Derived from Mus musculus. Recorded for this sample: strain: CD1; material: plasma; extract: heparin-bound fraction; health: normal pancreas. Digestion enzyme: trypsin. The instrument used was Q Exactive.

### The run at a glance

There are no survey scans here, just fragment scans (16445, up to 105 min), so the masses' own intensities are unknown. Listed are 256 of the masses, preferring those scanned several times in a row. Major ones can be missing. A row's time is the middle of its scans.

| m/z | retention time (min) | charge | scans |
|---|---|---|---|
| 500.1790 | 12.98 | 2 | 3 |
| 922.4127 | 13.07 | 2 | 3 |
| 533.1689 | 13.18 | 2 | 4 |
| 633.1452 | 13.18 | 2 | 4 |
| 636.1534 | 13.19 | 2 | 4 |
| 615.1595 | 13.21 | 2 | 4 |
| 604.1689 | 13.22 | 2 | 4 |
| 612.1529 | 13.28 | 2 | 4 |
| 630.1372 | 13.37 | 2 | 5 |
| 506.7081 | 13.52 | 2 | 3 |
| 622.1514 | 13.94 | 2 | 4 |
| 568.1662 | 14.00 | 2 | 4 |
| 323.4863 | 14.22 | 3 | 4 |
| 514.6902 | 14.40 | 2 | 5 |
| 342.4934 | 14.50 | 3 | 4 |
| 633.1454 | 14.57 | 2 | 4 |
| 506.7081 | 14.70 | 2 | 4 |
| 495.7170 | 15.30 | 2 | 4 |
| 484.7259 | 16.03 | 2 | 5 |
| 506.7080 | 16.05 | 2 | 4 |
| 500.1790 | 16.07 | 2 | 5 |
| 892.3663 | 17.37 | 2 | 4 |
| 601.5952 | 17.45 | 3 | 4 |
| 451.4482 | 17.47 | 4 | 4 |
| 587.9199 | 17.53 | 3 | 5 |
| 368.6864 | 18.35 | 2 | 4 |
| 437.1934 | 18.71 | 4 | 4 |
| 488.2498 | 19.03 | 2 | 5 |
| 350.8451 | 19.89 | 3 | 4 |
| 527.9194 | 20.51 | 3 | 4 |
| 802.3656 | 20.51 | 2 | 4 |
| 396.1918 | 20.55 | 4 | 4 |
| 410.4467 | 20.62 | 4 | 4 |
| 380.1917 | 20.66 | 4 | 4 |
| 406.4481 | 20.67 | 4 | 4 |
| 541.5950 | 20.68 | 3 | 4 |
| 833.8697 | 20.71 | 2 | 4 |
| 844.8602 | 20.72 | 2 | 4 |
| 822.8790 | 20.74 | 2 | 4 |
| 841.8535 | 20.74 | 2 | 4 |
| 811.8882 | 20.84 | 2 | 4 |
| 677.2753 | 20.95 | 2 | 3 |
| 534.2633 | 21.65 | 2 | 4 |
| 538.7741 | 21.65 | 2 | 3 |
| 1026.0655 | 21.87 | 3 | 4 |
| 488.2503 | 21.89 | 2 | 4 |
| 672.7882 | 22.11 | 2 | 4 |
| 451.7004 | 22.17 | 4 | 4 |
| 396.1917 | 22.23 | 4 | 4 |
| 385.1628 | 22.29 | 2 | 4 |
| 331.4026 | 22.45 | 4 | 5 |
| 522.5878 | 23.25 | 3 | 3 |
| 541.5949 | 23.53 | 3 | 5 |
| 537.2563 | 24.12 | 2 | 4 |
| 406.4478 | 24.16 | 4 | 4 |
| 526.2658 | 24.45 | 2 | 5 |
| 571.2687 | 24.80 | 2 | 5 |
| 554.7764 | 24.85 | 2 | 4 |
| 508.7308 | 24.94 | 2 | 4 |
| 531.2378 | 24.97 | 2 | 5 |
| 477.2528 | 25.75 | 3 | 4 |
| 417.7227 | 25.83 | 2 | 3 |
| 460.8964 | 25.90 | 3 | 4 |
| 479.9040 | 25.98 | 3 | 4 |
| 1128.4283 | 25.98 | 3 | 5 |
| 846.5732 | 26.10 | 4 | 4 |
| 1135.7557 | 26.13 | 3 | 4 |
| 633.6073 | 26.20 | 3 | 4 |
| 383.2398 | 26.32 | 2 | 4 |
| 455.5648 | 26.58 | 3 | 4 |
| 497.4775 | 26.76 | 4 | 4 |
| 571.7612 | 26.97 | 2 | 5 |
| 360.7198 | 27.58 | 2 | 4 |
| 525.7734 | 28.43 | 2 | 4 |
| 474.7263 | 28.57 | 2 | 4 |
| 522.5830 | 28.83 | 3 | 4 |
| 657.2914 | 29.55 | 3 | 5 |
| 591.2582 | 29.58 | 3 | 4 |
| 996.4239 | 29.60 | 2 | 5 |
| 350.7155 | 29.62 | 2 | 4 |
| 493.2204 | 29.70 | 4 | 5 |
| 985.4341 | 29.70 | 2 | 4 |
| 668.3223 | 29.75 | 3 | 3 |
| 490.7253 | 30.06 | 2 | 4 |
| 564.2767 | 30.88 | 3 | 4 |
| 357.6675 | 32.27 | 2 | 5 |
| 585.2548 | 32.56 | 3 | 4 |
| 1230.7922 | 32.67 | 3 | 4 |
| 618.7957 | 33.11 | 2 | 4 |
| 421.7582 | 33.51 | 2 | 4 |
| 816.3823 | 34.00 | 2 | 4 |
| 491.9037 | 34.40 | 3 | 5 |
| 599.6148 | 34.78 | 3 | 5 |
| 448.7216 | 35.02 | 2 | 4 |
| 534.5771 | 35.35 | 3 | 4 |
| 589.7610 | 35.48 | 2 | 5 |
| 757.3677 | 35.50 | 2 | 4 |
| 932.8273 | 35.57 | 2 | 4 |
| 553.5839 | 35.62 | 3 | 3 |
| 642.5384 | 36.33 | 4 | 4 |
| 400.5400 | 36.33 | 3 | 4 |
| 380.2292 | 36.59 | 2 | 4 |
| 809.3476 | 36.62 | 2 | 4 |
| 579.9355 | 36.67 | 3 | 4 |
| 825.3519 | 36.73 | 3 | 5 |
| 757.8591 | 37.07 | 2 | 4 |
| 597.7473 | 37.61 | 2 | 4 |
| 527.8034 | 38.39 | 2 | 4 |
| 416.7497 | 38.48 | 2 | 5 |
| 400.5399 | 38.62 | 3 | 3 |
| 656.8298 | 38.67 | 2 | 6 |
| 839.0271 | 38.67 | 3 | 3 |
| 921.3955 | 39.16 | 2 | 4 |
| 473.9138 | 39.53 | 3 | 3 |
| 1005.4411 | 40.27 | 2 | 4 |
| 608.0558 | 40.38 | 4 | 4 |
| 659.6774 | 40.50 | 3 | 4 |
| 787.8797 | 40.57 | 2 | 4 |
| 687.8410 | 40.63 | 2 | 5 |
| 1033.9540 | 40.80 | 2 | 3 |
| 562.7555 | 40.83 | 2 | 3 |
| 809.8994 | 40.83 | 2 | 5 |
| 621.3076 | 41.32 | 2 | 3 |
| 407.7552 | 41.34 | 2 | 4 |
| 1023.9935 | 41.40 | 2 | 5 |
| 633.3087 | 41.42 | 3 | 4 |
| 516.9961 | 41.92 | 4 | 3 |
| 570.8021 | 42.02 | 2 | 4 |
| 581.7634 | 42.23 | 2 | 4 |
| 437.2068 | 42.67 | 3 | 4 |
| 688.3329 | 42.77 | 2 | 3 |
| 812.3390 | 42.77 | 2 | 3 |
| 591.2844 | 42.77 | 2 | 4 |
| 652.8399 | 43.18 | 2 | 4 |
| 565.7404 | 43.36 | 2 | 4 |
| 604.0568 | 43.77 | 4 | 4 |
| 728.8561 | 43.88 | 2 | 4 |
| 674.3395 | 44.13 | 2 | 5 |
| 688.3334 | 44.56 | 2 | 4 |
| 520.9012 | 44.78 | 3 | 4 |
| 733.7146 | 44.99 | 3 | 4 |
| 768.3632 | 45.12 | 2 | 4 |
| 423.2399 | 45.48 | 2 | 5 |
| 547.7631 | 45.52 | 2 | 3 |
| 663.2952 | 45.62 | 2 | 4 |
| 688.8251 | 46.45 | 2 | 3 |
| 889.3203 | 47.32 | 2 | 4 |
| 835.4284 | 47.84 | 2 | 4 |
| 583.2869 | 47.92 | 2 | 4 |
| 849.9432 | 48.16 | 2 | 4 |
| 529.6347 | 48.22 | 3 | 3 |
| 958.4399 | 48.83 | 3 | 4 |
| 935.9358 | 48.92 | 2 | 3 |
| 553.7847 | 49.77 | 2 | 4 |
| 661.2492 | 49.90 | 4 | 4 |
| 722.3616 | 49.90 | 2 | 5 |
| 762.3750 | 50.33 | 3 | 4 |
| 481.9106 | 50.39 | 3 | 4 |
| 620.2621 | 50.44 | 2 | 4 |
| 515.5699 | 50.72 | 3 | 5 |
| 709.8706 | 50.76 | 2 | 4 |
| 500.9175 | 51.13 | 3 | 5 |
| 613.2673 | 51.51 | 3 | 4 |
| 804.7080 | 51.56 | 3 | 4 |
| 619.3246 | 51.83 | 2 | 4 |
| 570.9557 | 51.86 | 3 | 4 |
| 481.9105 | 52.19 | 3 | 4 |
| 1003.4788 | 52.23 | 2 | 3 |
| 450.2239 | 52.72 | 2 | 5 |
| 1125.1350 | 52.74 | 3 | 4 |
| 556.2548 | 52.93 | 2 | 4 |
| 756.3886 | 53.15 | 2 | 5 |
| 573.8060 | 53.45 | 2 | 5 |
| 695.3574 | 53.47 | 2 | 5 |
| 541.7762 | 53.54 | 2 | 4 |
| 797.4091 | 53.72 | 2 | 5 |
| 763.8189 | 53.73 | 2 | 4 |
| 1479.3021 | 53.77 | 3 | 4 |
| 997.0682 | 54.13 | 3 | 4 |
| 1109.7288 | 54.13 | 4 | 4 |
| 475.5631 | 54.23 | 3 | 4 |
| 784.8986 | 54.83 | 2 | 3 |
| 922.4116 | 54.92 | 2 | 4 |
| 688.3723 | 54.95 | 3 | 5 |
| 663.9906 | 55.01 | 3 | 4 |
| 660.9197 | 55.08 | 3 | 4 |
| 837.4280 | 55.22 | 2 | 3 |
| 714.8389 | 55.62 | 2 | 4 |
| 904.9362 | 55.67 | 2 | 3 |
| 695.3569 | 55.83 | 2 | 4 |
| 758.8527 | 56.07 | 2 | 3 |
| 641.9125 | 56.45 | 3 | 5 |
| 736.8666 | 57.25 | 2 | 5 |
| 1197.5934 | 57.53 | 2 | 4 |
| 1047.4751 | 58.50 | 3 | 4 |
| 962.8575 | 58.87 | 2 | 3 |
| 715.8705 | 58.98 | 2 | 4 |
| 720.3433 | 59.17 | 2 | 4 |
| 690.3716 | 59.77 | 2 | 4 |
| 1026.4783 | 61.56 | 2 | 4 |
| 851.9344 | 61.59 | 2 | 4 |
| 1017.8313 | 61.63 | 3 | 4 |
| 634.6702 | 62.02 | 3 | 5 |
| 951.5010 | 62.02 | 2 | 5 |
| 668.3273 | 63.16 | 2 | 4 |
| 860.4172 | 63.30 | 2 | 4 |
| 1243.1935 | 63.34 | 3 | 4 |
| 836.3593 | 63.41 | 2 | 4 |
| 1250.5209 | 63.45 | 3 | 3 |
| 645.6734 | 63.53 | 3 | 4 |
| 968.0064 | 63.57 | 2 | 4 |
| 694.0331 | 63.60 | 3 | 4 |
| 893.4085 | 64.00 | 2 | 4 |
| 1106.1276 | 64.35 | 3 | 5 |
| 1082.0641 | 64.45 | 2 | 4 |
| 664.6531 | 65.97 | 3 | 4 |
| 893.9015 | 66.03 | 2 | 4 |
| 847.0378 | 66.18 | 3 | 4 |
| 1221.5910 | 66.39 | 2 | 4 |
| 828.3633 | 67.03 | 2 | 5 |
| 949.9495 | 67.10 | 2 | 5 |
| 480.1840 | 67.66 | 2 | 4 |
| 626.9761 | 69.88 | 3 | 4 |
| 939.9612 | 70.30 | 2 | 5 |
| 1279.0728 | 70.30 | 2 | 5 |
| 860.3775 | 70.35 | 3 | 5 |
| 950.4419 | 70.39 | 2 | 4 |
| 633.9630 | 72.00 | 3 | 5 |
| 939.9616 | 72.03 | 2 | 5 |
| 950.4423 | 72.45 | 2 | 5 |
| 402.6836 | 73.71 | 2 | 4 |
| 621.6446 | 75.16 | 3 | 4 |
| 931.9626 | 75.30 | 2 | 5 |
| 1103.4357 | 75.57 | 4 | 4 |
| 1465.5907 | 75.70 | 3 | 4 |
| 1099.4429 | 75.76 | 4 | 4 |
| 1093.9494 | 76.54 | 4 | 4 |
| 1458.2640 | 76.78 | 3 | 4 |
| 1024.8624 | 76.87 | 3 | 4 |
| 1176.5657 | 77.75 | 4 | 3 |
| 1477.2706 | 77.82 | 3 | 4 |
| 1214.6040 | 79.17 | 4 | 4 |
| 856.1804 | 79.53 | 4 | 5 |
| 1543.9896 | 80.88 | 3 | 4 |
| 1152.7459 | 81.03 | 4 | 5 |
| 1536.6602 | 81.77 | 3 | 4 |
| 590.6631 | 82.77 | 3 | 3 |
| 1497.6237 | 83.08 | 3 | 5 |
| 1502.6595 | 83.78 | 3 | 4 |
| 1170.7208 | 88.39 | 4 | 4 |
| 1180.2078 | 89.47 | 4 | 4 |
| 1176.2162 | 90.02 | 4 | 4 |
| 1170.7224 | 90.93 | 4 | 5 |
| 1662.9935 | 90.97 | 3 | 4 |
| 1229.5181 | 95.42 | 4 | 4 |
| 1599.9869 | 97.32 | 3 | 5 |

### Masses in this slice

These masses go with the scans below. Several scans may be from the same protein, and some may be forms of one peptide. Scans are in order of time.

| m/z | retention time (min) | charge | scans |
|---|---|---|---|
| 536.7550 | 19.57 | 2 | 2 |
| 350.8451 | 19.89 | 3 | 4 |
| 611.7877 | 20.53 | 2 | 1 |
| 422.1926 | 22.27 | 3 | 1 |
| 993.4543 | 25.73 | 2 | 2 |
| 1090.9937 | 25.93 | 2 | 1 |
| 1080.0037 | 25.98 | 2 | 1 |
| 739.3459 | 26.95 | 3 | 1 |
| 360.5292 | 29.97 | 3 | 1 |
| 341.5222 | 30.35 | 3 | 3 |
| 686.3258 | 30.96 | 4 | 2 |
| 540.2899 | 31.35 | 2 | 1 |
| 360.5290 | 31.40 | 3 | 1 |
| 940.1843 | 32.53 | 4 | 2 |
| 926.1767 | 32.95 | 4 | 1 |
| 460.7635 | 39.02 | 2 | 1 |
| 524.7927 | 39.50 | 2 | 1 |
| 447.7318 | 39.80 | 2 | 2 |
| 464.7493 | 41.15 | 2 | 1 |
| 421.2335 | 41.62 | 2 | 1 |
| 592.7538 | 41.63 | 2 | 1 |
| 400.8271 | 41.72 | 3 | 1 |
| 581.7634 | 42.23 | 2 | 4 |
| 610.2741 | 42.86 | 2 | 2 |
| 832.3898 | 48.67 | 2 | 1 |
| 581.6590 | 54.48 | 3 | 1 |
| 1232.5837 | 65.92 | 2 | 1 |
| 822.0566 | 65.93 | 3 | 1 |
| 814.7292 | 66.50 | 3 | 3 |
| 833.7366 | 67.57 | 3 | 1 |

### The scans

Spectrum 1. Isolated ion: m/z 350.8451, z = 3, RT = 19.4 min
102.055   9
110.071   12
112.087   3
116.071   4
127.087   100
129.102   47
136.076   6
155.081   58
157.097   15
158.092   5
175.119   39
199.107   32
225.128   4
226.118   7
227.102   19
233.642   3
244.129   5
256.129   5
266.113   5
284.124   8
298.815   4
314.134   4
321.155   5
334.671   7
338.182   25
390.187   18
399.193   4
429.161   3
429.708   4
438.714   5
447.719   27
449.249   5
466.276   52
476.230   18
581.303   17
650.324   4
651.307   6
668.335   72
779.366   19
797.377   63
Ions assigned: y1 +R = 175.12; y2 +Y = 338.18; y3 +K = 466.28; y3²⁺ = 233.64; y4 +D = 581.30; y5 +S = 668.34; y5²⁺ = 334.67; y6 +E = 797.38; y6²⁺ = 399.19; y7²⁺ +P = 447.72; y7³⁺ = 298.82; y8²⁺ +G = 476.23; b2 +VG = 157.10; y1-NH3 = 158.09; y2-NH3 = 321.16; y3-NH3 = 449.25; y3-NH3²⁺ = 225.13; y5-H2O = 650.32; y5-NH3 = 651.31; y6-H2O = 779.37; y6-H2O²⁺ = 390.19; a2 = 129.10; int. GP-CO = 127.09; int. GP = 155.08; int. PE-CO = 199.11; int. PE = 227.10; int. DK = 244.13; int. GPE-H2O = 266.11; int. GPE = 284.12; int. PES = 314.13; int. PESD = 429.16; imm. E = 102.06; imm. R-NH3 = 112.09; imm. Y = 136.08
Leading candidate: VGPESDKYR - confident
Protein: Fibrinogen gamma chain (Fgg, Q8VCM7)

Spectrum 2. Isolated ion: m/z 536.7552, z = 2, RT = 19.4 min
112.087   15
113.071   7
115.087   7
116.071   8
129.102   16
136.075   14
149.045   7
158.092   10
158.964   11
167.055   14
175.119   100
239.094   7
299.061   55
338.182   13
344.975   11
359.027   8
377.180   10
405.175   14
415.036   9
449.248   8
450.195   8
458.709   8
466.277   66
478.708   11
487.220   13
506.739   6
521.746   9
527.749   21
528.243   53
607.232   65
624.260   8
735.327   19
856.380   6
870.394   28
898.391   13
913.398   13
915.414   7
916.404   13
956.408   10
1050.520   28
Relative to scan 1, the neutral mass is about 21.98 Da heavier. Recurring here: scan 1's y1, y2 and y3. Shifted by that mass, divided by the ion's charge: that scan's y7²⁺ to 458.71, y8²⁺ to 487.22.
Ions assigned: y1 +R = 175.12; y2 +Y = 338.18; y3 +K = 466.28; y7 = 916.40; y7²⁺ = 458.71; y8²⁺ +G = 487.22; b4 = 405.18; b6 +SD = 607.23; b7 +K = 735.33; b8 +Y = 898.39; y1-NH3 = 158.09; y3-NH3 = 449.25; y7-NH3²⁺ = 450.20; y8-NH3 = 956.41; y8-NH3²⁺ = 478.71; a2 = 129.10; a4 = 377.18; a8 = 870.39; precursor-H2O²⁺ = 527.75; precursor-NH3²⁺ = 528.24; imm. R-NH3 = 112.09; imm. Y = 136.08
Leading candidate: VGPESDKYR and a sodium ion in place of a proton (+21.982 Da), position not fixed by the fragments - fairly confident
Protein: Fibrinogen gamma chain (Fgg, Q8VCM7)

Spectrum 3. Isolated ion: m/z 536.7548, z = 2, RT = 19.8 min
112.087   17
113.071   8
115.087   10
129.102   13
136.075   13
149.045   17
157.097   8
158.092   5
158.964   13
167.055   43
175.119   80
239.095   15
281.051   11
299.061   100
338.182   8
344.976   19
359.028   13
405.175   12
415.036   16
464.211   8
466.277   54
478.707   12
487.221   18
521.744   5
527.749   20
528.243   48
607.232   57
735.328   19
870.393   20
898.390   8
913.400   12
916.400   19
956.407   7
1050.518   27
The same precursor as scan 2 and at about the same time. Shared peaks include that scan's b4, b6, b7, b8, y1, y2, y3 and y8²⁺.
Ions assigned: y1 +R = 175.12; y2 +Y = 338.18; y3 +K = 466.28; y8²⁺ = 487.22; b2 +VG = 157.10; b4 +PE(na) = 405.18; b6 +SD = 607.23; b7 +K = 735.33; b8 +Y = 898.39; y1-NH3 = 158.09; y8-NH3 = 956.41; y8-NH3²⁺ = 478.71; a2 = 129.10; a8 = 870.39; precursor-H2O²⁺ = 527.75; precursor-NH3²⁺ = 528.24; imm. R-NH3 = 112.09; imm. Y = 136.08
Leading candidate: VGPESDKYR and a sodium ion in place of a proton (+21.982 Da), position not fixed by the fragments - fairly confident
Protein: Fibrinogen gamma chain (Fgg, Q8VCM7)

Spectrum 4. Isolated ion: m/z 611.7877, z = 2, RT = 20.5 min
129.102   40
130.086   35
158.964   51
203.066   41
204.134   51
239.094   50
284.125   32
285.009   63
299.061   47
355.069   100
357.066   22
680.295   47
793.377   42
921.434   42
Ions assigned: y2 +GK = 204.13; y6 = 680.30; y7 +I = 793.38; y8 +Q = 921.43; b2 +DS = 203.07; y1-H2O = 129.10; y1-NH3 = 130.09; b3-H2O = 284.13
Leading candidate: DSVQIHDTTGK with a sodium ion in place of a proton (+21.982 Da) (unlocalised) - fairly confident
Protein: Fibrinogen gamma chain (Fgg, Q8VCM7)

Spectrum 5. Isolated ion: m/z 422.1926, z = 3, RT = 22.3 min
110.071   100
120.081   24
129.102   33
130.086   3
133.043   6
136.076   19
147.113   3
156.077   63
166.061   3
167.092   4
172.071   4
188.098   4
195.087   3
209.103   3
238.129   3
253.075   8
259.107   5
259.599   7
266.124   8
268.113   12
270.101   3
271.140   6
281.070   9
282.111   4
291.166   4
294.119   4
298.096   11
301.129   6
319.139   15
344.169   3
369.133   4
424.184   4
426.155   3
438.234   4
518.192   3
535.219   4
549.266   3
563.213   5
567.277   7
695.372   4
Ions assigned: y1 +H = 156.08; y2 +Y = 319.14; b2 +C(cam)H = 298.10; b3 +A = 369.13; b4 +G = 426.16; b5 +H = 563.21; b5²⁺ = 282.11; b8²⁺ +LNG = 424.18; y2-H2O = 301.13; a1 = 133.04; a2 = 270.10; a5 = 535.22; int. GH-CO = 167.09; int. NG = 172.07; int. GH = 195.09; int. HA = 209.10; int. HAG = 266.12; int. NGV = 271.14; imm. H = 110.07; imm. Y = 136.08
Leading candidate: C(cam)HAGHLNGVYH - confident
Protein: Fibrinogen gamma chain (Fgg, Q8VCM7)

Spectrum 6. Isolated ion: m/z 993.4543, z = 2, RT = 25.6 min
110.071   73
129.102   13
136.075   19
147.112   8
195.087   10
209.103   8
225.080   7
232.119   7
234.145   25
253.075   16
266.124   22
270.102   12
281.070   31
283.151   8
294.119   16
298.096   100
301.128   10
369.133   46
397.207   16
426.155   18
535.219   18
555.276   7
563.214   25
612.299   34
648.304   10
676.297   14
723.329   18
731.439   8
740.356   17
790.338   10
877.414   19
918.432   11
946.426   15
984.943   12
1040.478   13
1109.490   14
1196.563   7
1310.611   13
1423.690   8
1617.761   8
Relative to scan 5, this peptide measures about 721.34 Da heavier. Shared peaks include scan 5's b2, b3, b4 and b5. Moved by the same mass: that scan's y1 to 877.41 (y8 here), y2 to 1040.48 (y9 here).
Ions assigned: y1 +K = 147.11; y2 +S = 234.15; y3 +Y = 397.21; y5 +GT = 555.28; y6 +G = 612.30; y7 +Q = 740.36; y8 +H = 877.41; y9 +Y = 1040.48; y11 +GV = 1196.56; y12 +N = 1310.61; y13 +L = 1423.69; y15 +GH = 1617.76; b2 +C(cam)H = 298.10; b3 +A = 369.13; b4 +G = 426.16; b5 +H = 563.21; b6 +L = 676.30; b7 +N = 790.34; b9 +GV = 946.43; b10 +Y = 1109.49; y1-H2O = 129.10; y7-NH3 = 723.33; a2 = 270.10; a5 = 535.22; a6 = 648.30; a9 = 918.43; precursor-NH3²⁺ = 984.94; int. GH = 195.09; int. HA = 209.10; int. HQ = 266.12; int. YH = 301.13; imm. H = 110.07; imm. Y = 136.08
Leading candidate: C(cam)HAGHLNGVYHQGGTYSK - confident
Protein: Fibrinogen gamma chain (Fgg, Q8VCM7)

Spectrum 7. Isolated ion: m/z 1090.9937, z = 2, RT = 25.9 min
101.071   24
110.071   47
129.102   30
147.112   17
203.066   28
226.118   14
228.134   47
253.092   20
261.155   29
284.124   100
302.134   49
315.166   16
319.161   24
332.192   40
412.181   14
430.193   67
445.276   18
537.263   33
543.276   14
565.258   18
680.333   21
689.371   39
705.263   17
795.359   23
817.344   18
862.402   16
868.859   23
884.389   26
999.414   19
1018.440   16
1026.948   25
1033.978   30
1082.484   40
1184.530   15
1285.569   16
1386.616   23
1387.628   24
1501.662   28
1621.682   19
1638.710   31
Ions assigned: y1 +K = 147.11; y2 +N = 261.16; y3 +A = 332.19; y4 +I = 445.28; y7 +C(cam)QE(na) = 884.39; y8 +D = 999.41; y10 +GK = 1184.53; y11 +T = 1285.57; y12 +T = 1386.62; y13 +D = 1501.66; y14 +H = 1638.71; b2 +DS = 203.07; b3 +V = 302.13; b4 +Q = 430.19; b5 +I = 543.28; b6 +H = 680.33; b7 +D = 795.36; b15²⁺ = 868.86; y1-H2O = 129.10; y3-NH3 = 315.17; y14-NH3 = 1621.68; b3-H2O = 284.12; b4-H2O = 412.18; precursor-NH3²⁺ = 1082.48; int. VQ = 228.13; int. HD = 253.09; imm. Q = 101.07; imm. H = 110.07; y12 isotope = 1387.63
Leading candidate: DSVQIHDTTGKDC(cam)QEIANK with a sodium ion in place of a proton (+21.982 Da); the site is not settled - fairly confident
Protein: Fibrinogen gamma chain (Fgg, Q8VCM7)

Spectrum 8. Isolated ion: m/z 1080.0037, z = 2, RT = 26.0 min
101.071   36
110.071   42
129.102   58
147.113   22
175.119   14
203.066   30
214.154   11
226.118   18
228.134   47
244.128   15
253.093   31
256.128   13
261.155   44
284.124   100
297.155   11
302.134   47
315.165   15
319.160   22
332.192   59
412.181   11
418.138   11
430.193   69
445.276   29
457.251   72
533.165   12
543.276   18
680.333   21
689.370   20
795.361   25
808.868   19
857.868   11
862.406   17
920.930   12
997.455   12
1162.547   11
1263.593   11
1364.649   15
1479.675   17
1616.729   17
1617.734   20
Against scan 7, this peptide measures about 21.98 Da lighter. Shared peaks include that scan's b4, b5, b6, b7, y1, y2, y3 and y4. Moved by the same mass, divided by the ion's charge: that scan's b15²⁺ to 857.87, y7 to 862.41, y10 to 1162.55, y11 to 1263.59, y12 to 1364.65.
Ions assigned: y1 +K = 147.11; y2 +N = 261.16; y3 +A = 332.19; y4 +I = 445.28; y7 +C(cam)QE = 862.41; y10 +GKD = 1162.55; y11 +T = 1263.59; y12 +T = 1364.65; y13 +D = 1479.68; y14 +H = 1616.73; y14²⁺ = 808.87; b2 +DS = 203.07; b3 +V = 302.13; b4 +Q = 430.19; b5 +I = 543.28; b6 +H = 680.33; b7 +D = 795.36; b9 +TT = 997.46; b15²⁺ = 857.87; y1-H2O = 129.10; y2-NH3 = 244.13; y3-NH3 = 315.17; y16-NH3²⁺ = 920.93; b3-H2O = 284.12; b4-H2O = 412.18; int. VQ = 228.13; int. HD = 253.09; int. C(cam)QE = 418.14; int. DC(cam)QE = 533.17; imm. Q = 101.07; imm. H = 110.07; y14 isotope = 1617.73
Leading candidate: DSVQIHDTTGKDC(cam)QEIANK - confident
Protein: Fibrinogen gamma chain (Fgg, Q8VCM7)

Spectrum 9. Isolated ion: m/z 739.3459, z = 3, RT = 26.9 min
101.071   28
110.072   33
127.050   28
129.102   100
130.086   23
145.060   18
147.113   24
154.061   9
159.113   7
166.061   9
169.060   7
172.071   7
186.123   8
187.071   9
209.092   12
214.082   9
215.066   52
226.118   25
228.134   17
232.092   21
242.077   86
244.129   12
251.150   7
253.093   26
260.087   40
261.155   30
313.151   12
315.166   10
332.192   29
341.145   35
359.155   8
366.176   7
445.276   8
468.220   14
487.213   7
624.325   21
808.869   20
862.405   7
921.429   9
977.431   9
Against scan 8, this peptide measures about 57.02 Da heavier. Recurring here: scan 8's y1, y2, y3, y4, y7 and y14²⁺. Moved by the same mass: scan 8's b2 to 260.09, b3 to 359.16, b4 to 487.21.
Ions assigned: y1 +K = 147.11; y2 +N = 261.16; y3 +A = 332.19; y4 +I = 445.28; y7 +C(cam)QE = 862.41; y8 +D = 977.43; y14²⁺ = 808.87; b2 +(cam)-DS = 260.09; b3 +V = 359.16; b4 +Q = 487.21; y1-H2O = 129.10; y1-NH3 = 130.09; y2-NH3 = 244.13; y3-NH3 = 315.17; b2-H2O = 242.08; b3-H2O = 341.15; a1 = 145.06; a2 = 232.09; int. GK = 186.12; int. VQ = 228.13; int. IH = 251.15; int. HD = 253.09; int. IHD = 366.18; imm. Q = 101.07; imm. H = 110.07
Leading candidate: (cam)-DSVQIHDTTGKDC(cam)QEIANK - leaning
Protein: Fibrinogen gamma chain (Fgg, Q8VCM7), if the peptide is right

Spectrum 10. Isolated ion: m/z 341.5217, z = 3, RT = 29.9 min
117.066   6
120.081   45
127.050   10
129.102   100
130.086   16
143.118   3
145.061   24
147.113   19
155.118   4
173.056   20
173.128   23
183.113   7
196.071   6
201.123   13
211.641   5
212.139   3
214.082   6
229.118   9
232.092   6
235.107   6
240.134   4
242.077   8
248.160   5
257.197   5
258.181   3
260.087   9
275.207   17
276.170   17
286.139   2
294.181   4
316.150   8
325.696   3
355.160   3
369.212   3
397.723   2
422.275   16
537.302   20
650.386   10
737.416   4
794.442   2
Ions assigned: y1 +K = 147.11; y2 +K = 275.21; y3 +F = 422.28; y3²⁺ = 211.64; y4 +D = 537.30; y5 +L = 650.39; y5²⁺ = 325.70; y6 +S = 737.42; y6²⁺ = 369.21; y7 +G = 794.44; y7²⁺ = 397.72; b2 +ID = 229.12; b3 +G = 286.14; y1-H2O = 129.10; y1-NH3 = 130.09; y2-H2O = 257.20; y2-NH3 = 258.18; b4-H2O = 355.16; a2 = 201.12; int. GS-CO = 117.07; int. GS-H2O = 127.05; int. GS = 145.06; int. DG = 173.06; int. DGS-H2O = 242.08; int. DGS = 260.09; int. FK = 276.17; int. SLD = 316.15; imm. F = 120.08
Leading candidate: IDGSLDFKK - confident
Protein: Fibrinogen gamma chain (Fgg, Q8VCM7)

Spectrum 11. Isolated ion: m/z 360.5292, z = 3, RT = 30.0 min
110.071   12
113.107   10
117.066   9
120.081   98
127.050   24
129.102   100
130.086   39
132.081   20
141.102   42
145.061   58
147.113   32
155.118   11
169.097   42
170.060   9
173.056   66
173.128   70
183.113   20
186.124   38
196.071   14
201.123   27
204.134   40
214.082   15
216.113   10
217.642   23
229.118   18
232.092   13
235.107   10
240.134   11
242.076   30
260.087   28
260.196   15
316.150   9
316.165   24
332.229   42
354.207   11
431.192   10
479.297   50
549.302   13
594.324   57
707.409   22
Relative to scan 10, this peptide measures about 57.02 Da heavier. Shared peaks include scan 10's b2 and y1. Shifted by that mass, divided by the ion's charge: that scan's y2 to 332.23, y3 to 479.30, y4 to 594.32, y5 to 707.41, y5²⁺ to 354.21.
Ions assigned: y1 +K = 147.11; y2 +K(cam) = 332.23; y3 +F = 479.30; y4 +D = 594.32; y5 +L = 707.41; y5²⁺ = 354.21; b2 +ID = 229.12; y1-H2O = 129.10; y1-NH3 = 130.09; a2 = 201.12; int. DGS-H2O = 242.08; int. DGS = 260.09; int. SLD = 316.15; imm. F = 120.08
Leading candidate: IDGSLDFK(cam)K - leaning
Protein: Fibrinogen gamma chain (Fgg, Q8VCM7), if the peptide is right

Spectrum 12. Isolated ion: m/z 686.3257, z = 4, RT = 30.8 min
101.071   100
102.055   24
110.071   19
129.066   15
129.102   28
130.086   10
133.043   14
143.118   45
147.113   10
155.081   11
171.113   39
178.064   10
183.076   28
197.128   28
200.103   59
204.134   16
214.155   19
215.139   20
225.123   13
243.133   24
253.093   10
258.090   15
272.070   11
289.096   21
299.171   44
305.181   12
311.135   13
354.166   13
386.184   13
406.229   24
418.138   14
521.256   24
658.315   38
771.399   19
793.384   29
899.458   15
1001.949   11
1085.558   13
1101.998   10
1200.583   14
Ions assigned: y1 +K = 147.11; y2 +G = 204.13; y3 +T = 305.18; y4 +T = 406.23; y5 +D = 521.26; y6 +H = 658.32; y7 +I = 771.40; y8 +Q = 899.46; y10 +SV = 1085.56; y11 +D = 1200.58; y14²⁺ +PC(cam)K = 793.38; y17²⁺ +C(cam)QE = 1001.95; b2 +VA = 171.11; b3 +Q = 299.17; y1-H2O = 129.10; y1-NH3 = 130.09; a2 = 143.12; int. AQ = 200.10; int. LE-CO = 215.14; int. LE-H2O = 225.12; int. LE = 243.13; int. HD = 253.09; int. PC(cam) = 258.09; int. QC(cam) = 289.10; int. PC(cam)K = 386.18; int. C(cam)QE = 418.14; imm. Q = 101.07; imm. E = 102.06; imm. H = 110.07; imm. C(cam) = 133.04
Leading candidate: VAQLEAQC(cam)QEPC(cam)KDSVQIHDTTGK - confident
Protein: Fibrinogen gamma chain (Fgg, Q8VCM7)

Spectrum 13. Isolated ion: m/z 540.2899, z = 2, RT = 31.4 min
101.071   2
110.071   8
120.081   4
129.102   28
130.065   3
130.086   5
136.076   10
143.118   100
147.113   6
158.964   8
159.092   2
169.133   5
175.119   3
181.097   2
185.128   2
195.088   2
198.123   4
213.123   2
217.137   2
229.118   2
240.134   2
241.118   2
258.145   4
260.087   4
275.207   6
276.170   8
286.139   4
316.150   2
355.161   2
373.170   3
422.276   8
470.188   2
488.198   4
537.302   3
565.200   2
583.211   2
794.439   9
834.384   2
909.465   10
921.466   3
Relative to scan 10, this peptide measures about 57.02 Da heavier. The peaks in common include that scan's y1, y2, y3, y4 and y7. Shifted by that mass: scan 10's b2 to 286.14.
Ions assigned: y1 +K = 147.11; y2 +K = 275.21; y3 +F = 422.28; y4 +D = 537.30; y7 +GSL = 794.44; y8 +D = 909.47; b2 +(cam)-ID = 286.14; y1-H2O = 129.10; y1-NH3 = 130.09; a1 = 143.12; a2 = 258.15; int. LD = 229.12; int. DGS = 260.09; int. FK = 276.17; int. SLD = 316.15; int. DGSL = 373.17; imm. F = 120.08
Leading candidate: (cam)-IDGSLDFKK - leaning
Protein: Fibrinogen gamma chain (Fgg, Q8VCM7), if the peptide is right

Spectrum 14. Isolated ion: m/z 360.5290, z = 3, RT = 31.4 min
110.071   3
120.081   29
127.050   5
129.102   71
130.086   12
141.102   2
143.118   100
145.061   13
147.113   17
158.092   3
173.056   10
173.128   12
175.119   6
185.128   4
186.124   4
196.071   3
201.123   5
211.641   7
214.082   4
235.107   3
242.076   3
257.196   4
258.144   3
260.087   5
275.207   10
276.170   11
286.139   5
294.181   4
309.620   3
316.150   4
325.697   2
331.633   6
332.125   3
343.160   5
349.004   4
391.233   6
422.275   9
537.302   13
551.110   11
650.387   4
Compared with scan 10, the neutral mass is about 57.02 Da heavier. Shared peaks include that scan's y1, y2, y3, y3²⁺, y4, y5 and y5²⁺. Shifted by that mass: that scan's b2 to 286.14, b3 to 343.16.
Ions assigned: y1 +K = 147.11; y2 +K = 275.21; y3 +F = 422.28; y3²⁺ = 211.64; y4 +D = 537.30; y5 +L = 650.39; y5²⁺ = 325.70; b2 +(cam)-ID = 286.14; b3 +G = 343.16; y1-H2O = 129.10; y1-NH3 = 130.09; y2-H2O = 257.20; a1 = 143.12; a2 = 258.14; int. GS-H2O = 127.05; int. GS = 145.06; int. DG = 173.06; int. SL-CO = 173.13; int. SL = 201.12; int. DGS-H2O = 242.08; int. DGS = 260.09; int. FK = 276.17; int. SLD = 316.15; imm. F = 120.08
Leading candidate: (cam)-IDGSLDFKK - leaning
Protein: Fibrinogen gamma chain (Fgg, Q8VCM7), if the peptide is right

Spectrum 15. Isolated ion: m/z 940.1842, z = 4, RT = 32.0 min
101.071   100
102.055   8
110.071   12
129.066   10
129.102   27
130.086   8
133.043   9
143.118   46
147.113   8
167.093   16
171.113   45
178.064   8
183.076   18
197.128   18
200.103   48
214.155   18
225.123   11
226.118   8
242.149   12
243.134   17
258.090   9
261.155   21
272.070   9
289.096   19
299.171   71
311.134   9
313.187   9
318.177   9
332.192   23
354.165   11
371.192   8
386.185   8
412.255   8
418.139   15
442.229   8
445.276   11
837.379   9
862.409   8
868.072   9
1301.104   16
Ions assigned: y1 +K = 147.11; y2 +N = 261.16; y3 +A = 332.19; y4 +I = 445.28; y7 +C(cam)QE = 862.41; y14²⁺ = 837.38; y22²⁺ = 1301.10; b2 +VA = 171.11; b3 +Q = 299.17; b4 +L = 412.26; y1-H2O = 129.10; y1-NH3 = 130.09; a2 = 143.12; int. AQL = 313.19; int. QLE = 371.19; int. PC(cam)K = 386.19; int. C(cam)QE = 418.14; int. AQLE = 442.23; imm. Q = 101.07; imm. E = 102.06; imm. H = 110.07; imm. C(cam) = 133.04
Leading candidate: VAQLEAQC(cam)QEPC(cam)KDSVQIH(cam)DTTGKDC(cam)QEIANK - doubtful / VAQLEAQC(cam)QEPC(cam)KDSVQIHDTTGK(cam)DC(cam)QEIANK - doubtful
The fragments leave the site open.
Protein: Fibrinogen gamma chain (Fgg, Q8VCM7), if the peptide is right

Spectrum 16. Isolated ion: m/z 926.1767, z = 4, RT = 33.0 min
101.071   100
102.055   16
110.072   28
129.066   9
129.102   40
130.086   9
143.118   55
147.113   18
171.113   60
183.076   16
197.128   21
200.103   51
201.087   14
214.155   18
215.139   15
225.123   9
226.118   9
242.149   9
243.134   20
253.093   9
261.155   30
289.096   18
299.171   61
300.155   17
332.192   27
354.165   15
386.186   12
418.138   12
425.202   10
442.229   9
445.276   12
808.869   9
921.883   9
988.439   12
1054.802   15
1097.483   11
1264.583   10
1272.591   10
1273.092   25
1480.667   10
Ions assigned: y1 +K = 147.11; y2 +N = 261.16; y3 +A = 332.19; y4 +I = 445.28; y11 = 1264.58; y13 +DT = 1480.67; y22²⁺ = 1273.09; y28³⁺ = 1097.48; b2 +VA = 171.11; b3 +Q = 299.17; y1-H2O = 129.10; y1-NH3 = 130.09; a2 = 143.12; int. EA-H2O = 183.08; int. AQ = 200.10; int. EA = 201.09; int. QL-CO = 214.16; int. LE-CO = 215.14; int. LE-H2O = 225.12; int. QL = 242.15; int. LE = 243.13; int. HD = 253.09; int. QC(cam) = 289.10; int. PC(cam)K = 386.19; int. C(cam)QE = 418.14; int. AQLE = 442.23; imm. Q = 101.07; imm. E = 102.06; imm. H = 110.07
Leading candidate: VAQLEAQC(cam)QEPC(cam)KDSVQIHDTTGKDC(cam)Q(deam)EIANK - tentative / VAQLEAQC(cam)QEPC(cam)KDSVQ(deam)IHDTTGKDC(cam)QEIANK - doubtful / VAQLEAQC(cam)Q(deam)EPC(cam)KDSVQIHDTTGKDC(cam)QEIANK - doubtful / VAQLEAQ(deam)C(cam)QEPC(cam)KDSVQIHDTTGKDC(cam)QEIANK - doubtful
The fragments leave the site open.
Protein: Fibrinogen gamma chain (Fgg, Q8VCM7), if the peptide is right

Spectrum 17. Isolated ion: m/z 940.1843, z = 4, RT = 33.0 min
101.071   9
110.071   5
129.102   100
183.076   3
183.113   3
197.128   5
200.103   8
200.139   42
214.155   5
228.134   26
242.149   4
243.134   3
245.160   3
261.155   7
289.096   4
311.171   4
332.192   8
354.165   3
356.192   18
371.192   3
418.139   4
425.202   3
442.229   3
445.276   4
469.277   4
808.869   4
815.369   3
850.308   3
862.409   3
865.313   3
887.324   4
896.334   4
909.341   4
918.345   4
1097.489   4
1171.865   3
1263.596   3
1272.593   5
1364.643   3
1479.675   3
Ions assigned: y2 +NK = 261.16; y3 +A = 332.19; y4 +I = 445.28; y7 +C(cam)QE = 862.41; y11 = 1263.60; y12 +T = 1364.64; y13 +D = 1479.68; y14²⁺ +H = 808.87; y22²⁺ = 1272.59; b2 +(cam)-VA = 228.13; b3 +Q = 356.19; b4 +L = 469.28; a1 = 129.10; a2 = 200.14; int. AQ = 200.10; int. QL-CO = 214.16; int. QL = 242.15; int. LE = 243.13; int. QC(cam) = 289.10; int. QLE = 371.19; int. C(cam)QE = 418.14; int. AQLE = 442.23; imm. Q = 101.07; imm. H = 110.07
Leading candidate: (cam)-VAQLEAQC(cam)QEPC(cam)KDSVQIHDTTGKDC(cam)QEIANK - doubtful
Protein: Fibrinogen gamma chain (Fgg, Q8VCM7), if the peptide is right

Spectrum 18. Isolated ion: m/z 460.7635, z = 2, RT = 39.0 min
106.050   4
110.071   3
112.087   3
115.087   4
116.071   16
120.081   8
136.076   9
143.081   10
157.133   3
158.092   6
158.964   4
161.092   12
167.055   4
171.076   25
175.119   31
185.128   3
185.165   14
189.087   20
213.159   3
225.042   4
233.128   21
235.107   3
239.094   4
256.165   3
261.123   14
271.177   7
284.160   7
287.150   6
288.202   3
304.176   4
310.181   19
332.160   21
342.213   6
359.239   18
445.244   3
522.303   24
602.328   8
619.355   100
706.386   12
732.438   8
Ions assigned: y1 +R = 175.12; y2 +L = 288.20; y3 +A = 359.24; y4 +Y = 522.30; y5 +P = 619.36; y5²⁺ = 310.18; y6 +I = 732.44; b2 +ST = 189.09; y1-NH3 = 158.09; y2-NH3 = 271.18; y3-NH3 = 342.21; y5-NH3 = 602.33; b2-H2O = 171.08; b3-H2O = 284.16; a2 = 161.09; int. AL-CO = 157.13; int. AL = 185.13; int. PY-CO = 233.13; int. YA = 235.11; int. PY = 261.12; int. PYA = 332.16; int. IPYA = 445.24; imm. R-NH3 = 112.09; imm. Y = 136.08
Leading candidate: STIPYALR - confident
Protein: Fibrinogen gamma chain (Fgg, Q8VCM7)

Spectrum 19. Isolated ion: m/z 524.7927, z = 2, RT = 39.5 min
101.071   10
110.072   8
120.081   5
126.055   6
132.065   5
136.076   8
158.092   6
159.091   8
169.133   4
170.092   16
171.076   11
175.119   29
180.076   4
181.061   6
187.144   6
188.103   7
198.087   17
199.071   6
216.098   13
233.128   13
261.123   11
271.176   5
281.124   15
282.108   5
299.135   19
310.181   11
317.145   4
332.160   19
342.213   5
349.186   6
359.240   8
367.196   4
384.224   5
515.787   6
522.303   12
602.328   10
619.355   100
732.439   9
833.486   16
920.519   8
Compared with scan 18, the neutral mass is about 128.06 Da heavier. Recurring here: scan 18's y1, y3, y4, y5, y5²⁺ and y6. Moved by the same mass: scan 18's b2 to 317.15 (b3 here).
Ions assigned: y1 +R = 175.12; y3 +AL = 359.24; y4 +Y = 522.30; y5 +P = 619.36; y5²⁺ = 310.18; y6 +I = 732.44; y7 +T = 833.49; y8 +S = 920.52; b2 +QS = 216.10; b3 +T = 317.15; y1-NH3 = 158.09; y2-NH3 = 271.18; y3-NH3 = 342.21; y5-NH3 = 602.33; b2-H2O = 198.09; b2-NH3 = 199.07; b3-H2O = 299.14; a1 = 101.07; a2 = 188.10; precursor-H2O²⁺ = 515.79; int. PY-CO = 233.13; int. PY = 261.12; int. PYA = 332.16; imm. Y = 136.08
Leading candidate: QSTIPYALR - confident
Protein: Fibrinogen gamma chain (Fgg, Q8VCM7)

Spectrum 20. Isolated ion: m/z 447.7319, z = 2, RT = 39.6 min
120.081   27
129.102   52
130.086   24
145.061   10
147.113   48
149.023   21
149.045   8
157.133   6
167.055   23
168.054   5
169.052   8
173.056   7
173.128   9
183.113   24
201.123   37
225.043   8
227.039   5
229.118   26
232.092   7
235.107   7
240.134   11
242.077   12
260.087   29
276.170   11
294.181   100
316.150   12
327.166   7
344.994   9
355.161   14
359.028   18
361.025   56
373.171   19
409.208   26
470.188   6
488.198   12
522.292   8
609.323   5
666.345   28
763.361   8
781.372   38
Against scan 10, this peptide measures about 128.09 Da lighter. Recurring here: scan 10's b2 and y1. Moved by the same mass: scan 10's y3 to 294.18 (y2 here), y4 to 409.21 (y3 here), y5 to 522.29 (y4 here), y6 to 609.32 (y5 here), y7 to 666.35 (y6 here).
Ions assigned: y1 +K = 147.11; y2 +F = 294.18; y3 +D = 409.21; y4 +L = 522.29; y5 +S = 609.32; y6 +G = 666.35; y7 +D = 781.37; b2 +ID = 229.12; b4 +GS = 373.17; y1-H2O = 129.10; y1-NH3 = 130.09; y2-H2O = 276.17; y7-H2O = 763.36; b4-H2O = 355.16; a2 = 201.12; int. GS = 145.06; int. DG = 173.06; int. DGS-H2O = 242.08; int. DGS = 260.09; int. SLD = 316.15; imm. F = 120.08
Leading candidate: IDGSLDFK - confident
Protein: Fibrinogen gamma chain (Fgg, Q8VCM7)

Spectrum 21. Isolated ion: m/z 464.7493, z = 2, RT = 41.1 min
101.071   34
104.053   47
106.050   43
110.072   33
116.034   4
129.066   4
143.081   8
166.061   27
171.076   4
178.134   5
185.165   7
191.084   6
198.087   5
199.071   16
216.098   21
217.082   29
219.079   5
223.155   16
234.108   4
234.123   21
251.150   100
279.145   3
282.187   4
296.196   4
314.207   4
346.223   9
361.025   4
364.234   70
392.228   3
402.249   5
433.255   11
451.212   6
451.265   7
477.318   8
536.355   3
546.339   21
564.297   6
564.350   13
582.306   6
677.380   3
Ions assigned: y1 +S = 106.05; y2 +Q = 234.11; b2 +IH = 251.15; b3 +L = 364.23; b4 +I = 477.32; b5 +S = 564.35; y2-H2O = 216.10; y2-NH3 = 217.08; b3-H2O = 346.22; b5-H2O = 546.34; b6-H2O = 677.38; a2 = 223.16; a5 = 536.36; int. SM-CO = 191.08; int. SM = 219.08; int. LIS-H2O = 296.20; int. LIS = 314.21; int. HLIS = 451.27; imm. Q = 101.07; imm. M = 104.05; imm. H = 110.07
Leading candidate: IHLISMQS - confident
Protein: Fibrinogen gamma chain (Fgg, Q8VCM7)

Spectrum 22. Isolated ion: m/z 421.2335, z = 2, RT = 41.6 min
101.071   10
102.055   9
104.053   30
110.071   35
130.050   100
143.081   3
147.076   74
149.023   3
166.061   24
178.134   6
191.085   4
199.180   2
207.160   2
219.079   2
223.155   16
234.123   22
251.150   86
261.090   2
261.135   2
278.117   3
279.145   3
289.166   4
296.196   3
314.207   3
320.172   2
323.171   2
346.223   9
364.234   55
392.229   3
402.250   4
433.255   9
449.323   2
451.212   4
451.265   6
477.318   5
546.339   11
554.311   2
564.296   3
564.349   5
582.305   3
Against scan 21, this peptide measures about 87.03 Da lighter. Recurring here: scan 21's b2, b3, b4 and b5. Moved by the same mass: that scan's y2 to 147.08 (y1 here).
Ions assigned: y1 +Q = 147.08; y2 +M = 278.12; b2 +IH = 251.15; b3 +L = 364.23; b4 +I = 477.32; b5 +S = 564.35; y1-NH3 = 130.05; y2-NH3 = 261.09; b3-H2O = 346.22; b5-H2O = 546.34; a2 = 223.16; a4 = 449.32; int. SM-CO = 191.09; int. SM = 219.08; int. LIS-H2O = 296.20; int. LIS = 314.21; int. HLIS = 451.27; imm. Q = 101.07; imm. M = 104.05; imm. H = 110.07
Leading candidate: IHLISMQ - fairly confident
Protein: Fibrinogen gamma chain (Fgg, Q8VCM7)

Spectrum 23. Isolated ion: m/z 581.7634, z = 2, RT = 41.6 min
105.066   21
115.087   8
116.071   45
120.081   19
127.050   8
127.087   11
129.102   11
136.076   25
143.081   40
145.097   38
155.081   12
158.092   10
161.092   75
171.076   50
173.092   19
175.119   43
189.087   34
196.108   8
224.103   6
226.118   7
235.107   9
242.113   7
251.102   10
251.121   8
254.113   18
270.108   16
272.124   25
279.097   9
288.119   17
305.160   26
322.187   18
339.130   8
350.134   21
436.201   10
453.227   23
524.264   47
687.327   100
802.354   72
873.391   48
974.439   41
Ions assigned: y1 +R = 175.12; y2 +F = 322.19; y3 +M = 453.23; y4 +A = 524.26; y5 +Y = 687.33; y6 +D = 802.35; y7 +A = 873.39; y8 +T = 974.44; b2 +TS = 189.09; y1-NH3 = 158.09; y2-NH3 = 305.16; y3-NH3 = 436.20; b2-H2O = 171.08; b3-H2O = 272.12; a2 = 161.09; int. TA-CO = 145.10; int. TA-H2O = 155.08; int. TA = 173.09; int. YA = 235.11; int. DY-CO = 251.10; int. TAD-H2O = 270.11; int. DY = 279.10; int. TAD = 288.12; int. ADY = 350.13; imm. F = 120.08; imm. Y = 136.08
Leading candidate: TSTADYAMFR - confident
Protein: Fibrinogen gamma chain (Fgg, Q8VCM7)

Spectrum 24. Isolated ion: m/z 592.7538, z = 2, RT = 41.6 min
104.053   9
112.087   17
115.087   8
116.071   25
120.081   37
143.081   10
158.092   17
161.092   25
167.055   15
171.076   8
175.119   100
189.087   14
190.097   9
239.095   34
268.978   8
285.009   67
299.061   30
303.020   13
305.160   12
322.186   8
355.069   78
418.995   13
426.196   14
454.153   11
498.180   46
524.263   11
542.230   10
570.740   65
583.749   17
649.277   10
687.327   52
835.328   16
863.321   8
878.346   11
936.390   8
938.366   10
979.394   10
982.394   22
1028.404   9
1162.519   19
Relative to scan 23, this peptide measures about 21.98 Da heavier. Shared peaks include scan 23's b2, y1, y2, y4 and y5.
Ions assigned: y1 +R = 175.12; y2 +F = 322.19; y4 +AM = 524.26; y5 +Y = 687.33; y9²⁺ = 542.23; b2 +TS = 189.09; b5 +TAD(na) = 498.18; b8 +YAM = 863.32; y1-NH3 = 158.09; y2-NH3 = 305.16; y7-NH3 = 878.35; y8-NH3 = 979.39; b2-H2O = 171.08; a2 = 161.09; a8 = 835.33; precursor-H2O²⁺ = 583.75; imm. M = 104.05; imm. R-NH3 = 112.09; imm. F = 120.08
Leading candidate: TSTADYAMFR and a sodium ion in place of a proton (+21.982 Da), position not fixed by the fragments - fairly confident
Protein: Fibrinogen gamma chain (Fgg, Q8VCM7)

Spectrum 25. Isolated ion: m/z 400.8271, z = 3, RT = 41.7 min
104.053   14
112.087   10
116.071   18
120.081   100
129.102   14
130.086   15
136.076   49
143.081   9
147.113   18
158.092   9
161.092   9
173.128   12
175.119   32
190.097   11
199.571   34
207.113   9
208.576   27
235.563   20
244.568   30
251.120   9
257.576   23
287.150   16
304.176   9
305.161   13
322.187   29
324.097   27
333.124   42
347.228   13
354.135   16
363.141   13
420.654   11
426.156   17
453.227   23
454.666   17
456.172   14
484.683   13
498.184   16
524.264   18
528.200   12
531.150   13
Compared with scan 23, the neutral mass is about 37.95 Da heavier. The peaks in common include that scan's y1, y2, y3 and y4.
Ions assigned: y1 +R = 175.12; y2 +F = 322.19; y3 +M = 453.23; y4 +A = 524.26; y6²⁺ +D(ca)Y = 420.65; y7²⁺ +A = 456.17; y1-NH3 = 158.09; y2-H2O = 304.18; y2-NH3 = 305.16; y8-NH3²⁺ = 498.18; a2 = 161.09; imm. M = 104.05; imm. R-NH3 = 112.09; imm. F = 120.08; imm. Y = 136.08
Leading candidate: TSTADYAMFR with a calcium ion in place of two protons (+37.947 Da); the site is not settled - fairly confident
Protein: Fibrinogen gamma chain (Fgg, Q8VCM7)

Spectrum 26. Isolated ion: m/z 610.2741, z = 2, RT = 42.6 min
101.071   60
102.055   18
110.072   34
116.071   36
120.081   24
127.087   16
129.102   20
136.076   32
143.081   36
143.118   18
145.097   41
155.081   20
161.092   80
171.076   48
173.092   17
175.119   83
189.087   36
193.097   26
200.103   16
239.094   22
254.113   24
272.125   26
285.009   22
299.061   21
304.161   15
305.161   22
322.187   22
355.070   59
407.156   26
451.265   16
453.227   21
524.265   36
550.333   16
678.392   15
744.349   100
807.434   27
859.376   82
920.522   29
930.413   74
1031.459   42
Ions assigned: no ion series assigned
Leading candidate: none found

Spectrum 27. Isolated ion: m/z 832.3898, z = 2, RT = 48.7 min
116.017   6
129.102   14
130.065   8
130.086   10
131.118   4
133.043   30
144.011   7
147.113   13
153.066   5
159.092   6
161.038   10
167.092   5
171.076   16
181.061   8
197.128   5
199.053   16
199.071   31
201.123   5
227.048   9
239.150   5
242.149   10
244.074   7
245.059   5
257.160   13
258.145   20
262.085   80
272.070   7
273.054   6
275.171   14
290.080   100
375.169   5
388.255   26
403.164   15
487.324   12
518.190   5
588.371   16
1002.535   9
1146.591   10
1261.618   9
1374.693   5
Ions assigned: y1 +K = 147.11; y2 +Q = 275.17; y3 +L = 388.26; y4 +V = 487.32; y5 +T = 588.37; y9 = 1002.54; y11 +GS = 1146.59; y12 +D = 1261.62; y13 +I = 1374.69; b2 +C(cam)E = 290.08; b3 +I = 403.16; b4 +D = 518.19; y1-H2O = 129.10; y1-NH3 = 130.09; y2-H2O = 257.16; y2-NH3 = 258.15; b2-H2O = 272.07; a1 = 133.04; a2 = 262.09; a3 = 375.17; int. TV = 201.12; int. LQ = 242.15; imm. W = 159.09
Leading candidate: C(cam)EIDGSGNGWTVLQK - confident
Protein: Fibrinogen gamma chain (Fgg, Q8VCM7)

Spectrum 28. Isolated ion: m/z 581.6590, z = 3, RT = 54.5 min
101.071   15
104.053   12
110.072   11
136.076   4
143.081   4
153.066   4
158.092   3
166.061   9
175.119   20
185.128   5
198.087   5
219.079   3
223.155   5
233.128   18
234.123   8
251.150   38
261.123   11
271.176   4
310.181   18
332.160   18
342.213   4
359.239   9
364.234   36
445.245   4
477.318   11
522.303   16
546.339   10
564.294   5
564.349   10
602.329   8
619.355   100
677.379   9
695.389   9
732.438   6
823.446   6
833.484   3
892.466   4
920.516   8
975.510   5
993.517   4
Relative to scan 19, this peptide measures about 694.38 Da heavier. Recurring here: that scan's y1, y3, y4, y5, y5²⁺, y6, y7 and y8.
Ions assigned: y1 +R = 175.12; y3 +AL = 359.24; y4 +Y = 522.30; y5 +P = 619.36; y5²⁺ = 310.18; y6 +I = 732.44; y7 +T = 833.48; y8 +S = 920.52; b2 +IH = 251.15; b3 +L = 364.23; b4 +I = 477.32; b5 +S = 564.35; b6 +M = 695.39; b7 +Q = 823.45; y1-NH3 = 158.09; y2-NH3 = 271.18; y3-NH3 = 342.21; y5-NH3 = 602.33; b5-H2O = 546.34; b6-H2O = 677.38; b8-H2O = 892.47; b9-H2O = 993.52; a2 = 223.16; int. AL = 185.13; int. SM = 219.08; int. PY-CO = 233.13; int. PY = 261.12; int. PYA = 332.16; int. LISM = 445.25; imm. Q = 101.07; imm. M = 104.05; imm. H = 110.07; imm. Y = 136.08
Leading candidate: IHLISMQSTIPYALR - confident
Protein: Fibrinogen gamma chain (Fgg, Q8VCM7)

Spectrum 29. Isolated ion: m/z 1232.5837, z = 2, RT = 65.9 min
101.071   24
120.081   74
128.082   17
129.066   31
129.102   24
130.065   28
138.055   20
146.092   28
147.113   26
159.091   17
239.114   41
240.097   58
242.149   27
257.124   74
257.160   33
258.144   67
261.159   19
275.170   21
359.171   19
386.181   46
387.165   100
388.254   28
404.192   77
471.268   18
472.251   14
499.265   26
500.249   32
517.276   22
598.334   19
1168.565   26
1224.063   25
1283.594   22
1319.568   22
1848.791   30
Ions assigned: y1 +K = 147.11; y2 +Q = 275.17; y3 +L = 388.25; y12 = 1283.59; b2 +QQ = 257.12; b3 +F = 404.19; b4 +L = 517.28; y1-H2O = 129.10; y2-H2O = 257.16; y2-NH3 = 258.14; b2-H2O = 239.11; b2-NH3 = 240.10; b3-H2O = 386.18; b3-NH3 = 387.17; b4-H2O = 499.27; b4-NH3 = 500.25; b5-H2O = 598.33; a1 = 101.07; precursor-NH3²⁺ = 1224.06; int. LQ = 242.15; int. FL = 261.16; imm. F = 120.08; imm. W = 159.09
Leading candidate: QQFLVYC(cam)EIDGSGNGWTVLQK, carrying a sodium ion in place of a proton (+21.982 Da) at an undetermined site - tentative
Protein: Fibrinogen gamma chain (Fgg, Q8VCM7), if the peptide is right

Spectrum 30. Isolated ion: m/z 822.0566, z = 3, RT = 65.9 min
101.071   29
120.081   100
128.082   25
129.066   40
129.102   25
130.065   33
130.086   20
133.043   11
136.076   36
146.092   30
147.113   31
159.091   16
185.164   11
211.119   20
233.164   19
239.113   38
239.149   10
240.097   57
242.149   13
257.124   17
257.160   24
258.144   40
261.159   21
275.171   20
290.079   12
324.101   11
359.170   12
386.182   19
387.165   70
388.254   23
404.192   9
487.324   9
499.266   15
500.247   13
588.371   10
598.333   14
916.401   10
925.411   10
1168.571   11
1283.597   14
Ions assigned: y1 +K = 147.11; y2 +Q = 275.17; y3 +L = 388.25; y4 +V = 487.32; y5 +T = 588.37; y12 = 1283.60; b2 +QQ = 257.12; b3 +F = 404.19; y1-H2O = 129.10; y1-NH3 = 130.09; y2-H2O = 257.16; y2-NH3 = 258.14; y16-NH3²⁺ = 916.40; b2-H2O = 239.11; b2-NH3 = 240.10; b3-H2O = 386.18; b3-NH3 = 387.17; b4-H2O = 499.27; b4-NH3 = 500.25; b5-H2O = 598.33; a1 = 101.07; int. FL-CO = 233.16; int. LQ = 242.15; int. FL = 261.16; int. C(cam)E = 290.08; int. YC(cam) = 324.10; imm. F = 120.08; imm. C(cam) = 133.04; imm. Y = 136.08; imm. W = 159.09
Leading candidate: QQFLVYC(cam)EIDGSGNGWTVLQK plus a sodium ion in place of a proton (+21.982 Da), site not determined - tentative
Protein: Fibrinogen gamma chain (Fgg, Q8VCM7), if the peptide is right

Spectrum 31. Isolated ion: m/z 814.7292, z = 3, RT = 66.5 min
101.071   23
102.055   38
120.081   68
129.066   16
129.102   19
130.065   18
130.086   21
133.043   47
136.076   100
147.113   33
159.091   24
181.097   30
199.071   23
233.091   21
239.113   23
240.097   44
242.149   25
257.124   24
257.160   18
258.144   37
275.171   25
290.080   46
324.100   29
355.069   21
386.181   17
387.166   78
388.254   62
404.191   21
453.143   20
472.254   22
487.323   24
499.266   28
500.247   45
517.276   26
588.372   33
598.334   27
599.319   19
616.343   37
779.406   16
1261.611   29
Against scan 27, the neutral mass is about 778.40 Da heavier. Shared peaks include that scan's y1, y2, y3, y4, y5 and y12.
Ions assigned: y1 +K = 147.11; y2 +Q = 275.17; y3 +L = 388.25; y4 +V = 487.32; y5 +T = 588.37; y12 = 1261.61; b2 +QQ = 257.12; b3 +F = 404.19; b4 +L = 517.28; b5 +V = 616.34; b6 +Y = 779.41; y1-H2O = 129.10; y1-NH3 = 130.09; y2-H2O = 257.16; y2-NH3 = 258.14; b2-H2O = 239.11; b2-NH3 = 240.10; b3-H2O = 386.18; b3-NH3 = 387.17; b4-H2O = 499.27; b4-NH3 = 500.25; b5-H2O = 598.33; b5-NH3 = 599.32; a1 = 101.07; int. LQ = 242.15; int. C(cam)E = 290.08; int. YC(cam) = 324.10; int. YC(cam)E = 453.14; imm. E = 102.06; imm. F = 120.08; imm. C(cam) = 133.04; imm. Y = 136.08; imm. W = 159.09
Leading candidate: QQFLVYC(cam)EIDGSGNGWTVLQK - confident
Protein: Fibrinogen gamma chain (Fgg, Q8VCM7)

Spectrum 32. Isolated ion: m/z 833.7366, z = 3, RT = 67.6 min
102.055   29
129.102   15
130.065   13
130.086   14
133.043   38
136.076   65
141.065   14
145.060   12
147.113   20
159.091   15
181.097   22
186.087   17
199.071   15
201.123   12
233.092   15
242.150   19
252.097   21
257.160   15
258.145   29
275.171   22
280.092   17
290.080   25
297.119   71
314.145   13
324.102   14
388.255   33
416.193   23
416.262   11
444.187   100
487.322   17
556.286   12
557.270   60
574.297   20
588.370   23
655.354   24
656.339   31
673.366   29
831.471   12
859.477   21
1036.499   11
Ions assigned: no ion series assigned
Leading candidate: unassigned

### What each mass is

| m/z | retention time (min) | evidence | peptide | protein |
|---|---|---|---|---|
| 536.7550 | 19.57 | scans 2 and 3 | VGPESDKYR, carrying a sodium ion in place of a proton (+21.982 Da) at an undetermined site | Fgg |
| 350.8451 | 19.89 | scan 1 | VGPESDKYR | Fgg |
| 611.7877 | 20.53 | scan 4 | DSVQIHDTTGK and a sodium ion in place of a proton (+21.982 Da), position not fixed by the fragments | Fgg |
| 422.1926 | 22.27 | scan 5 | C(cam)HAGHLNGVYH | Fgg |
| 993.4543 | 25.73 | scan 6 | C(cam)HAGHLNGVYHQGGTYSK | Fgg |
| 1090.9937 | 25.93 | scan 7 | DSVQIHDTTGKDC(cam)QEIANK plus a sodium ion in place of a proton (+21.982 Da), site not determined | Fgg |
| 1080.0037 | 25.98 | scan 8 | DSVQIHDTTGKDC(cam)QEIANK | Fgg |
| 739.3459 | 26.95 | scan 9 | (cam)-DSVQIHDTTGKDC(cam)QEIANK (uncertain) | Fgg, if the peptide is right |
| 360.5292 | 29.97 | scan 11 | IDGSLDFK(cam)K (uncertain) | Fgg, if the peptide is right |
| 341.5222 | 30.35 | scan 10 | IDGSLDFKK | Fgg |
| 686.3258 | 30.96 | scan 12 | VAQLEAQC(cam)QEPC(cam)KDSVQIHDTTGK | Fgg |
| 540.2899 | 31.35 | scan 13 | (cam)-IDGSLDFKK (uncertain) | Fgg, if the peptide is right |
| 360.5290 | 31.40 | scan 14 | (cam)-IDGSLDFKK (uncertain) | Fgg, if the peptide is right |
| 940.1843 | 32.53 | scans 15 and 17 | (cam)-VAQLEAQC(cam)QEPC(cam)KDSVQIHDTTGKDC(cam)QEIANK (only a guess) | Fgg, if the peptide is right |
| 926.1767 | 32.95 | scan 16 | VAQLEAQC(cam)QEPC(cam)KDSVQIHDTTGKDC(cam)Q(deam)EIANK (only a guess) | Fgg, if the peptide is right |
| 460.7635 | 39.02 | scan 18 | STIPYALR | Fgg |
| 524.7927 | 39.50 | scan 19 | QSTIPYALR | Fgg |
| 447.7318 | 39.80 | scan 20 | IDGSLDFK | Fgg |
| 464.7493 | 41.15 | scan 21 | IHLISMQS | Fgg |
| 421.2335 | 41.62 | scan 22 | IHLISMQ | Fgg |
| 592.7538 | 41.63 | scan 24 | TSTADYAMFR, carrying a sodium ion in place of a proton (+21.982 Da) at an undetermined site | Fgg |
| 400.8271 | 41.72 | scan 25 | TSTADYAMFR plus a calcium ion in place of two protons (+37.947 Da), site not determined | Fgg |
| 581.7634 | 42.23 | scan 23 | TSTADYAMFR | Fgg |
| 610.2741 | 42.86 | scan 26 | unlabelled | - |
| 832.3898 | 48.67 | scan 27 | C(cam)EIDGSGNGWTVLQK | Fgg |
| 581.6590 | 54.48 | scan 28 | IHLISMQSTIPYALR | Fgg |
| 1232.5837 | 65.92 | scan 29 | QQFLVYC(cam)EIDGSGNGWTVLQK plus a sodium ion in place of a proton (+21.982 Da), site not determined (only a guess) | Fgg, if the peptide is right |
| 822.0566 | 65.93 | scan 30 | QQFLVYC(cam)EIDGSGNGWTVLQK, carrying a sodium ion in place of a proton (+21.982 Da) at an undetermined site (only a guess) | Fgg, if the peptide is right |
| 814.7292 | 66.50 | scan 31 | QQFLVYC(cam)EIDGSGNGWTVLQK | Fgg |
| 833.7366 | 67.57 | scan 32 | unlabelled | - |

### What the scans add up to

- Scans 1, 2, 3, 4, 5, 6, 7, 8, 10, 12, 18, 19, 20, 21, 22, 23, 24, 25, 27, 28 and 31: 16 peptides of Fibrinogen gamma chain (Fgg, Q8VCM7). These scans cover residues 153-184, 201-221, 223-231, 258-272, 282-300 and 364-381 of its 436 residues. Scans 9, 11, 13, 14, 15, 16, 17, 29 and 30 may belong here too.